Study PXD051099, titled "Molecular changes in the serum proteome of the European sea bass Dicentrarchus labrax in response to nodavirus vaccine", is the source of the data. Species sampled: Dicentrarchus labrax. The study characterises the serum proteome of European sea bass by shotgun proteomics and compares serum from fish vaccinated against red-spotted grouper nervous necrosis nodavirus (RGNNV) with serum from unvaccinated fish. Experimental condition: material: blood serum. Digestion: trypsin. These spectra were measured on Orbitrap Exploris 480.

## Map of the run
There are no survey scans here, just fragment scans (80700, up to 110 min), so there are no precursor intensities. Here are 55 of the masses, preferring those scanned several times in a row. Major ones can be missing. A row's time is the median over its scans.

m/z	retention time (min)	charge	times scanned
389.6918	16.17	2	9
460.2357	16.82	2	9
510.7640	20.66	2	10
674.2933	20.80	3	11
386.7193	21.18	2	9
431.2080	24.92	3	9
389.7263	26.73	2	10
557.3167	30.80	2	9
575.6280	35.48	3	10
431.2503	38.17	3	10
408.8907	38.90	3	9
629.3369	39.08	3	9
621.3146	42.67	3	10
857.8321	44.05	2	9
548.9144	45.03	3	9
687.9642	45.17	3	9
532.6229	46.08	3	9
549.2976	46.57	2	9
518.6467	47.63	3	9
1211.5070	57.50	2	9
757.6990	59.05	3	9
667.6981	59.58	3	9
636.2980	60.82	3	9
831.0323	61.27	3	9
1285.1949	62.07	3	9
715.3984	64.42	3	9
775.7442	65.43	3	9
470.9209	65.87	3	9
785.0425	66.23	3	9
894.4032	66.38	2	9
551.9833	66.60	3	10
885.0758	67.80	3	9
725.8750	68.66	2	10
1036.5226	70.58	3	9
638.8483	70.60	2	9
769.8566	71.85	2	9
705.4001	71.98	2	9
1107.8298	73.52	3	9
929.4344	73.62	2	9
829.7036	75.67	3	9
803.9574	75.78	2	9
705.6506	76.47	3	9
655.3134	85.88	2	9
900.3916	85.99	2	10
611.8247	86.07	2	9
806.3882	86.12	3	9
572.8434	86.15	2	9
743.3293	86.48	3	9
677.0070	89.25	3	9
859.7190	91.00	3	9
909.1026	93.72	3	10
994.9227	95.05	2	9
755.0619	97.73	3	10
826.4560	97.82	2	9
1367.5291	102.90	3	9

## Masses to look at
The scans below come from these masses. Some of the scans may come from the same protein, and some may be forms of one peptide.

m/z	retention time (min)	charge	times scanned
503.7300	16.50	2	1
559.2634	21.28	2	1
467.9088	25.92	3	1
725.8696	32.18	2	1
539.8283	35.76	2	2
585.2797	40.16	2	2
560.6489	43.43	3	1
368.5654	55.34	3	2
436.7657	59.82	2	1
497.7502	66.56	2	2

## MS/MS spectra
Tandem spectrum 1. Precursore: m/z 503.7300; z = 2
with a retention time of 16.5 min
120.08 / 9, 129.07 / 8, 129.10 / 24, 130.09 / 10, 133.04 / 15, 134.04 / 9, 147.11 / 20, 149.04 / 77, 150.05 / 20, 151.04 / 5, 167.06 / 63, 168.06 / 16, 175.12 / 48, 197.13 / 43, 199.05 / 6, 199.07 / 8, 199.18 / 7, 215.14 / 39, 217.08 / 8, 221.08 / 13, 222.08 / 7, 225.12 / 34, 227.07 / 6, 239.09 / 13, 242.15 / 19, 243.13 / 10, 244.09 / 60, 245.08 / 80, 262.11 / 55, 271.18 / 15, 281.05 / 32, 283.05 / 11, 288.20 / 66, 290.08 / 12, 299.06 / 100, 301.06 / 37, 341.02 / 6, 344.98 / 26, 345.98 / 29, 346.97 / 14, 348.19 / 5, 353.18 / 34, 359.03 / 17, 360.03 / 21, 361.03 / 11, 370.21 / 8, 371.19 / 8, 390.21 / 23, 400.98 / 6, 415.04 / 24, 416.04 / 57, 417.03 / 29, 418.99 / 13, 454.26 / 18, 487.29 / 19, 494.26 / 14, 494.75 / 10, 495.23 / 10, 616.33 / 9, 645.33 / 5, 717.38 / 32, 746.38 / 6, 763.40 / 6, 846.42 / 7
Fragment ions:
147.11	y1
616.33	y6
717.38	y7
846.42	y8
290.08	b2
129.10	y1-H2O
130.09	y1-NH3
133.04	a1
Peptide call: C[Carbamidomethyl]ETEGPSVK
Est. probability: 0.90
From: Apolipoprotein Ba (apoba, A0A8C4DSJ0)

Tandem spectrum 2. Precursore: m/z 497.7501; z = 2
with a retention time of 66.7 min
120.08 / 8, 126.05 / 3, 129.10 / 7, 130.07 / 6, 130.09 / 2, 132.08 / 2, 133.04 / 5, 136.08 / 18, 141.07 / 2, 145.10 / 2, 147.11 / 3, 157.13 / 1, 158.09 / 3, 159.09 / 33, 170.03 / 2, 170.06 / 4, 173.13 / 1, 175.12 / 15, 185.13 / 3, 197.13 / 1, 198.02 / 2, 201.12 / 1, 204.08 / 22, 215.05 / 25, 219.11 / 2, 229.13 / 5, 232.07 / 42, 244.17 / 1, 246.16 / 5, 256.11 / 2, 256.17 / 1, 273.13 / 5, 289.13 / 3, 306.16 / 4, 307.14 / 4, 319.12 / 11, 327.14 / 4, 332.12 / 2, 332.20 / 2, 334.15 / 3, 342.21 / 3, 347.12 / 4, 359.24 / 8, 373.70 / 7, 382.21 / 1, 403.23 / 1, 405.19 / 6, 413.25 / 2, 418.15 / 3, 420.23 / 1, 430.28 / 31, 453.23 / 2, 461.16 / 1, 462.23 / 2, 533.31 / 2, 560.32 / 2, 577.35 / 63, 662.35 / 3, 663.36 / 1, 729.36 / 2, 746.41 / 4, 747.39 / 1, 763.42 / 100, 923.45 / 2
Fragment ions:
175.12	y1
246.16	y2
359.24	y3
430.28	y4
577.35	y5
763.42	y6
923.45	y7
462.23	y7++
232.07	b2
418.15	b3
158.09	y1-NH3
229.13	y2-NH3
342.21	y3-NH3
413.25	y4-NH3
560.32	y5-NH3
373.70	y6-NH3++
204.08	a2
157.13	internal AL-CO
185.13	internal AL
219.11	internal FA
256.17	internal ALA
306.16	internal WF-CO
319.12	internal C[Carbamidomethyl]W-CO
332.20	internal FAL
334.15	internal WF
347.12	internal C[Carbamidomethyl]W
403.23	internal FALA
405.19	internal WFA
120.08	imm(F)
133.04	imm(C(cam))
159.09	imm(W)
Peptide call: AC[Carbamidomethyl]WFALAR
Est. probability: 0.99
From: Apolipoprotein Ba (apoba, A0A8C4DSJ0)

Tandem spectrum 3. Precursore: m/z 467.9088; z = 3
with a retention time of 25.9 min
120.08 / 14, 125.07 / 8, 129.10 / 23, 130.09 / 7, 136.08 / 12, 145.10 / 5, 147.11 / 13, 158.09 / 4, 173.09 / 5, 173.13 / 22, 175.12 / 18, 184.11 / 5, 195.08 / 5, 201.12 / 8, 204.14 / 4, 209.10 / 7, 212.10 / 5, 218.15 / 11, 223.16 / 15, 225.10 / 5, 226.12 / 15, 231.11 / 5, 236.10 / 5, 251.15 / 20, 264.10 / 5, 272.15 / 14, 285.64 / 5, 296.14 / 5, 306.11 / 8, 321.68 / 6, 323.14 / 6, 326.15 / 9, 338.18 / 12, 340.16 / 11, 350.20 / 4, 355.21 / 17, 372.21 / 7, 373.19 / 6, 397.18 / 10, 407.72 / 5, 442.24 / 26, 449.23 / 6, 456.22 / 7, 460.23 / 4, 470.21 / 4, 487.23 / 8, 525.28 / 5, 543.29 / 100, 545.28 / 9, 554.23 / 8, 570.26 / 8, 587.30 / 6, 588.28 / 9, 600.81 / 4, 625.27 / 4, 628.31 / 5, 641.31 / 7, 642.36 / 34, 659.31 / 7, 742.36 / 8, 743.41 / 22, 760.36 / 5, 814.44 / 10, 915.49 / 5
Fragment ions:
147.11	y1
218.15	y2
355.21	y3
442.24	y4
543.29	y5
272.15	y5++
642.36	y6
321.68	y6++
743.41	y7
372.21	y7++
814.44	y8
407.72	y8++
915.49	y9
212.10	b2
340.16	b3
487.23	b4
588.28	b5
659.31	b6
760.36	b7
628.31	b12++
129.10	y1-H2O
130.09	y1-NH3
201.12	y2-NH3
338.18	y3-NH3
525.28	y5-H2O
587.30	y11-NH3++
195.08	b2-NH3
323.14	b3-NH3
470.21	b4-NH3
570.26	b5-H2O
641.31	b6-H2O
742.36	b7-H2O
184.11	a2
145.10	internal TA-CO
173.09	internal TA
209.10	internal HA
225.10	internal SH
226.12	internal PQ
296.14	internal SHA
326.15	internal TSH
373.19	internal PQF
120.08	imm(F)
Peptide call: NPQFTATVTSHAK
Est. probability: 0.95
From: Apolipoprotein Ba (apoba, A0A8C4DSJ0)

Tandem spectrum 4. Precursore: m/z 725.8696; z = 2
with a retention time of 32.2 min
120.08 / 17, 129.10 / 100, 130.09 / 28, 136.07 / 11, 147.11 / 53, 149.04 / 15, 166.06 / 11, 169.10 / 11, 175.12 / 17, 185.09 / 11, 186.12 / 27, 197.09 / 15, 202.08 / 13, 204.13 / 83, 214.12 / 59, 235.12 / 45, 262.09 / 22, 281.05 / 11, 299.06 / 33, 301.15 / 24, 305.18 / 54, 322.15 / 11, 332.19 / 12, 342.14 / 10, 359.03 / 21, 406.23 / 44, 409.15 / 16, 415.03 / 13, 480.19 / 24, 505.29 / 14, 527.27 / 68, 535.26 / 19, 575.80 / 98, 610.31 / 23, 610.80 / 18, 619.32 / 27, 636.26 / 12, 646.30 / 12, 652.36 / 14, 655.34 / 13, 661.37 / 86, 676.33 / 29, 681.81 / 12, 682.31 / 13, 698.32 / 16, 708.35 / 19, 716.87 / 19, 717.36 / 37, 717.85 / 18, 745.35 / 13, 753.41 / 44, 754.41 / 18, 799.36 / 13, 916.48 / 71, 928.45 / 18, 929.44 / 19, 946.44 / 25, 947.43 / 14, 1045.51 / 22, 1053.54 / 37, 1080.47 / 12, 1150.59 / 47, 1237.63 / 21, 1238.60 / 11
Fragment ions:
147.11	y1
204.13	y2
305.18	y3
406.23	y4
753.41	y7
916.48	y8
1053.54	y9
527.27	y9++
1150.59	y10
575.80	y10++
1237.63	y11
619.32	y11++
676.33	y12++
214.12	b2
301.15	b3
535.26	b5
946.44	b8
1045.51	b9
129.10	y1-H2O
130.09	y1-NH3
610.31	y11-H2O++
610.80	y11-NH3++
197.09	b2-NH3
186.12	a2
716.87	parent-H2O++
717.36	parent-NH3++
185.09	internal SP
202.08	internal NS
235.12	internal PH
322.15	internal SPH
646.30	internal PHYTF
120.08	imm(F)
136.07	imm(Y)
Peptide call: VNSPHYTFVTTGK
Est. probability: 0.99
From: Apolipoprotein Ba (apoba, A0A8C4DSJ0)

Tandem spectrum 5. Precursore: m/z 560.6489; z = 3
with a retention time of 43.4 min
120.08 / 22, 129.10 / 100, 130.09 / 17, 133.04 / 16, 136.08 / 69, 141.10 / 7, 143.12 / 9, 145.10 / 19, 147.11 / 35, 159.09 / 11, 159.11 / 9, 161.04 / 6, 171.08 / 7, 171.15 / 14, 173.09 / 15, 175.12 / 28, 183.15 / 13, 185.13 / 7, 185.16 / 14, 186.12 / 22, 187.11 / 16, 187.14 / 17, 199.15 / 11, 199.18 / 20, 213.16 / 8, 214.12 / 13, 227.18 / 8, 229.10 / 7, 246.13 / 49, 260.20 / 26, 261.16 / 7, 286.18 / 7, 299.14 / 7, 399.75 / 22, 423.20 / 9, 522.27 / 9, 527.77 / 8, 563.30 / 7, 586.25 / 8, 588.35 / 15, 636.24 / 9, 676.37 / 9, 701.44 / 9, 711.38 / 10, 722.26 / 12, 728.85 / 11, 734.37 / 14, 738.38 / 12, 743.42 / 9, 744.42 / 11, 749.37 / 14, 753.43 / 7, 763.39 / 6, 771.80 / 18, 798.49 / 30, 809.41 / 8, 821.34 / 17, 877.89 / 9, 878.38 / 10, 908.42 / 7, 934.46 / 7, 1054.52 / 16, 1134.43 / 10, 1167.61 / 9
Fragment ions:
147.11	y1
260.20	y2
753.43	y7
1054.52	y10
527.77	y10++
1167.61	y11
798.49	b8
399.75	b8++
129.10	y1-H2O
130.09	y1-NH3
Peptide call: KSVVVLN[Deamidated]GEAHIGDLK
Est. probability: 0.70
Could also be: something unlisted (0.30)
From: Apolipoprotein Ba (apoba, A0A8C4DSJ0), if the peptide is right

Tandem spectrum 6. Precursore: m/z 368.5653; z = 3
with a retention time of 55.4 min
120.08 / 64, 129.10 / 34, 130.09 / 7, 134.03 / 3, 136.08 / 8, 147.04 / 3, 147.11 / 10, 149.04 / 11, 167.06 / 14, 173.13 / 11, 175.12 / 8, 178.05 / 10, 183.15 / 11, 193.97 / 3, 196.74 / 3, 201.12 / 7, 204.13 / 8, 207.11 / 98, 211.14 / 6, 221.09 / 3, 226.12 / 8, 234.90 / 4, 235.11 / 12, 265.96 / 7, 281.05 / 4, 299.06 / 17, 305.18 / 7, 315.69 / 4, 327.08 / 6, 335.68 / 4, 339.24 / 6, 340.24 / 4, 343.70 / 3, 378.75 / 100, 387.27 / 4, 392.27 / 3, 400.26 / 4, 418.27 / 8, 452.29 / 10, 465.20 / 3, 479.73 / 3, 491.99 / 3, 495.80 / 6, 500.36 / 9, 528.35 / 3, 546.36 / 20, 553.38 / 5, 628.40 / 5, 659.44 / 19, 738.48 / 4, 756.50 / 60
Fragment ions:
147.11	y1
204.13	y2
305.18	y3
418.27	y4
546.36	y5
659.44	y6
756.50	y7
378.75	y7++
452.29	y8++
495.80	y9++
201.12	b2
400.26	b7++
129.10	y1-H2O
130.09	y1-NH3
528.35	y5-H2O
738.48	y7-H2O
173.13	a2
183.15	internal PL-CO
207.11	internal SF-CO
211.14	internal PL
235.11	internal SF
339.24	internal PLK
120.08	imm(F)
Peptide call: ISFPLKLTGK
Est. probability: 0.99
From: Apolipoprotein Ba (apoba, A0A8C4DSJ0)

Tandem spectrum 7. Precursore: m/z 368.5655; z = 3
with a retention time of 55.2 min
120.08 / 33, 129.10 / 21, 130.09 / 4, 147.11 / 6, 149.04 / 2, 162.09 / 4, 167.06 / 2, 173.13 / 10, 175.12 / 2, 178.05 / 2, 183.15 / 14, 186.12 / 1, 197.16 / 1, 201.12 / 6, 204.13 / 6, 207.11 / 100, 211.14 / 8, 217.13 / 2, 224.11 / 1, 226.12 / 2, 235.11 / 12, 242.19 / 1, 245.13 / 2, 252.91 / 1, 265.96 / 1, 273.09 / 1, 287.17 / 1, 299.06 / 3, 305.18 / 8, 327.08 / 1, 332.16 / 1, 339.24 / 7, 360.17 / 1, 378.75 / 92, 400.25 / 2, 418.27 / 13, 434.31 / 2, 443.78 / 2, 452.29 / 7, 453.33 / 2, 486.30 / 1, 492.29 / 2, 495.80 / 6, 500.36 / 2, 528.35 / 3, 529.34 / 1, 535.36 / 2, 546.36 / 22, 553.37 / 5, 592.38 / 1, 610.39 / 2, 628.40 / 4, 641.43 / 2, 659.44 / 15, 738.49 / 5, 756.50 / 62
Same precursor as scan 6 and at about the same time. The peaks in common include scan 6's y3, y4, y5, y6, y7, y7++, y8++ and y9++.
Fragment ions:
147.11	y1
204.13	y2
305.18	y3
418.27	y4
546.36	y5
659.44	y6
756.50	y7
378.75	y7++
452.29	y8++
495.80	y9++
201.12	b2
400.25	b7++
129.10	y1-H2O
130.09	y1-NH3
186.12	y2-H2O
287.17	y3-H2O
528.35	y5-H2O
529.34	y5-NH3
641.43	y6-H2O
738.49	y7-H2O
173.13	a2
183.15	internal PL-CO
207.11	internal SF-CO
211.14	internal PL
217.13	internal FP-CO
235.11	internal SF
242.19	internal LK
245.13	internal FP
332.16	internal SFP
339.24	internal PLK
553.37	internal PLKLT
610.39	internal PLKLTG
120.08	imm(F)
Peptide call: ISFPLKLTGK
Est. probability: 0.99
From: Apolipoprotein Ba (apoba, A0A8C4DSJ0)

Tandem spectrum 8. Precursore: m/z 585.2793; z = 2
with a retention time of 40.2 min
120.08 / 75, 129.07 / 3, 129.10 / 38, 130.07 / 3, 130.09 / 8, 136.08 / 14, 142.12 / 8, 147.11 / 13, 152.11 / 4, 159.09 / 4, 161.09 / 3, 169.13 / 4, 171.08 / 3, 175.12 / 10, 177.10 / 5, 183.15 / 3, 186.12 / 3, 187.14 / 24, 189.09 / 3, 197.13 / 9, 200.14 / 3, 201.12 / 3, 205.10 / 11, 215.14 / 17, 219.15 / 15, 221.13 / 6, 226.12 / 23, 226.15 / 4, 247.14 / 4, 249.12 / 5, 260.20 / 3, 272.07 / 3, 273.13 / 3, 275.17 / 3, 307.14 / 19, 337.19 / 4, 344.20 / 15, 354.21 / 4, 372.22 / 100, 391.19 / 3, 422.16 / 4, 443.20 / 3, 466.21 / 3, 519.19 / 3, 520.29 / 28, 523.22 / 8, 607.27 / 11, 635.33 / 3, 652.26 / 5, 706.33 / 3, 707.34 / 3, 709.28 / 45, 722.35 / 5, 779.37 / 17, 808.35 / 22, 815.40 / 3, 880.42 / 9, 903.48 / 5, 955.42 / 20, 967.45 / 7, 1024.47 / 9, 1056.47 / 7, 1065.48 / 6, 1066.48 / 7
Fragment ions:
147.11	y1
307.14	y2
523.22	y4
652.26	y5
709.28	y6
808.35	y7
955.42	y8
1056.47	y9
215.14	b2
129.10	y1-H2O
130.09	y1-NH3
197.13	b2-H2O
344.20	b3-H2O
187.14	a2
219.15	internal FV-CO
221.13	internal TF-CO
247.14	internal FV
249.12	internal TF
120.08	imm(F)
Peptide call: LTFVGETDC[Carbamidomethyl]K
Est. probability: 0.99
From: Apolipoprotein Ba (apoba, A0A8C4DSJ0)
Probably mixed in: FGSTGSDPTFR [z=2] - y1 175.12, b2 205.10, y4 520.29, y6 722.35, y7 779.37, y8 880.42, y9 967.45, y10 1024.47

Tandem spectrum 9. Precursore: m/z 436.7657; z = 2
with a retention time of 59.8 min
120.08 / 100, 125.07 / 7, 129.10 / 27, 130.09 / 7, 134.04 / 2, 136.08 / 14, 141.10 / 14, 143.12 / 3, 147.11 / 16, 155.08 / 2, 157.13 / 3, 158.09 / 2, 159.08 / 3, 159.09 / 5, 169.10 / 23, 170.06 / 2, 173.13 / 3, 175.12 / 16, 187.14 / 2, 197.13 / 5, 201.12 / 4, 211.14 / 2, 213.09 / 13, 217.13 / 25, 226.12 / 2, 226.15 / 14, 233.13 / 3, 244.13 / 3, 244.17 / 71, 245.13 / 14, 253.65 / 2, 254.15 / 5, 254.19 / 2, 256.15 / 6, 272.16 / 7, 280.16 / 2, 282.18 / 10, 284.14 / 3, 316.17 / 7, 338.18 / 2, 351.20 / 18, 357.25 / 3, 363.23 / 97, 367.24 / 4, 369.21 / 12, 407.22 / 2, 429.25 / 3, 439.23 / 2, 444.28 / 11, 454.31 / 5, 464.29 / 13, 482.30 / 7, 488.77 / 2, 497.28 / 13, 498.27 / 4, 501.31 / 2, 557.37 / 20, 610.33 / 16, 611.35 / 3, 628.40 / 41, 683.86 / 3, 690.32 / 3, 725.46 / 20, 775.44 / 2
Fragment ions:
147.11	y1
244.17	y2
357.25	y3
444.28	y4
557.37	y5
628.40	y6
725.46	y7
363.23	y7++
245.13	b2
316.17	b3
429.25	b4
129.10	y1-H2O
130.09	y1-NH3
226.15	y2-H2O
498.27	b5-H2O
217.13	a2
141.10	internal PA-CO
169.10	internal PA
173.13	internal IS-CO
201.12	internal IS
211.14	internal IP
254.15	internal AIS-H2O
272.16	internal AIS
282.18	internal PAI
369.21	internal PAIS
482.30	internal PAISI
120.08	imm(F)
Peptide call: FPAISIPK
Est. probability: 0.99
From: Apolipoprotein Ba (apoba, A0A8C4DSJ0)

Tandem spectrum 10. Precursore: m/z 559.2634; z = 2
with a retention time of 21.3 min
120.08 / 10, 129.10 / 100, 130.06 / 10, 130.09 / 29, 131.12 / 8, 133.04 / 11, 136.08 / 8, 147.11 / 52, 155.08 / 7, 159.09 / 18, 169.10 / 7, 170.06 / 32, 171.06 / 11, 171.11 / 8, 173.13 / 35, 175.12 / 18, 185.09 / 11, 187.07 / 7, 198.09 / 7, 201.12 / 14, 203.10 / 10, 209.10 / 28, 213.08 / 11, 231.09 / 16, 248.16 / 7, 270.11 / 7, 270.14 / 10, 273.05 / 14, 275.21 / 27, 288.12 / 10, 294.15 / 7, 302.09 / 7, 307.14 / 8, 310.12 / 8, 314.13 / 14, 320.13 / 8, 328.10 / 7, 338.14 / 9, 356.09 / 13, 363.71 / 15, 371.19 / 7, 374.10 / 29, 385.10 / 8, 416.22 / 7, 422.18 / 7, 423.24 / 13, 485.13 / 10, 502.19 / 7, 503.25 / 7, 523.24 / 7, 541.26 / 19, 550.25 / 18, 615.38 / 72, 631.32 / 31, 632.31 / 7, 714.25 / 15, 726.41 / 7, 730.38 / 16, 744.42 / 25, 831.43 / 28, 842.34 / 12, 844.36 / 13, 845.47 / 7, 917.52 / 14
Fragment ions:
147.11	y1
275.21	y2
615.38	y6
744.42	y7
845.47	y8
423.24	y8++
273.05	b2
374.10	b3
129.10	y1-H2O
130.09	y1-NH3
726.41	y7-H2O
363.71	y7-H2O++
356.09	b3-H2O
485.13	b4-H2O
550.25	parent-H2O++
270.11	internal TEG-H2O
288.12	internal TEG
Peptide call: C[Pyro-carbamidomethyl]ETEGPSVKK
Est. probability: 0.75
Could also be: something unlisted (0.25)
From: Apolipoprotein Ba (apoba, A0A8C4DSJ0), if the peptide is right

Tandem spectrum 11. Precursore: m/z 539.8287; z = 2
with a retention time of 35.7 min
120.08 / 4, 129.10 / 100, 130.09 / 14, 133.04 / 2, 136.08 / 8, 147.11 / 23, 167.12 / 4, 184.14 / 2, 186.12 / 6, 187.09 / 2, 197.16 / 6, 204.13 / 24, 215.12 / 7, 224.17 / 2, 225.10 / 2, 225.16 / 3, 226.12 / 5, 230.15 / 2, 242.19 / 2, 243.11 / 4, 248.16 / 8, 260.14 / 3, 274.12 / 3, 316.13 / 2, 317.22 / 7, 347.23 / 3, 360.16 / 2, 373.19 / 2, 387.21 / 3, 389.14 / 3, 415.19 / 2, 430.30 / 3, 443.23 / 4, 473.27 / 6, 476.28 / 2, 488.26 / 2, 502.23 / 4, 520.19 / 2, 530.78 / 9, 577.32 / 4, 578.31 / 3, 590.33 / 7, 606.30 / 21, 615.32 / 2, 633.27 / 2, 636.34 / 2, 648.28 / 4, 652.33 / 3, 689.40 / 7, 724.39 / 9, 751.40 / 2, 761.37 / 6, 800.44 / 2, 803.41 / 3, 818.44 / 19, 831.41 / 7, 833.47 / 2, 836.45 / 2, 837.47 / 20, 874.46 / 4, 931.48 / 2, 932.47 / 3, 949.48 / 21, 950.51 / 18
Fragment ions:
147.11	y1
347.23	y3
476.28	y4
577.32	y5
724.39	y6
837.47	y7
242.19	b2
129.10	y1-H2O
130.09	y1-NH3
224.17	b2-H2O
225.16	b2-NH3
120.08	imm(F)
Peptide call: KLLFTETVK
Est. probability: 0.98
From: Apolipoprotein Ba (apoba, A0A8C4DSJ0)
Probably mixed in: KMEVC[Carbamidomethyl]LLGK [z=2] - y2 204.13, b2 260.14, y3 317.22, y4 430.30, b4 488.26, y5 590.33, b5 648.28, y6 689.40, b6 761.37, y7 818.44, b7 874.46, y8 949.48

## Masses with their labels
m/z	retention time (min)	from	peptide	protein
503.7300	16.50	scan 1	C[Carbamidomethyl]ETEGPSVK	apoba
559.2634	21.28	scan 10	C[Pyro-carbamidomethyl]ETEGPSVKK (uncertain)	apoba, if the peptide is right
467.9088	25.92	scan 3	NPQFTATVTSHAK	apoba
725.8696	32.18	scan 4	VNSPHYTFVTTGK	apoba
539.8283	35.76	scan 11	KLLFTETVK	apoba
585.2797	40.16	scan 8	LTFVGETDC[Carbamidomethyl]K	apoba
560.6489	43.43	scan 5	KSVVVLN[Deamidated]GEAHIGDLK (uncertain)	apoba, if the peptide is right
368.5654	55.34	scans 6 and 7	ISFPLKLTGK	apoba
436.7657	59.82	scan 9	FPAISIPK	apoba
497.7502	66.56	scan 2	AC[Carbamidomethyl]WFALAR	apoba

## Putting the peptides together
- Scans 1, 2, 3, 4, 6, 7, 8, 9 and 11: 8 peptides of Apolipoprotein Ba (apoba, A0A8C4DSJ0). These scans cover residues 2658-2665, 2704-2716, 2726-2738, 2761-2769, 2897-2906, 2930-2938, 2998-3007 and 3025-3032 of its 4412 residues. Scans 5 and 10 may belong here too.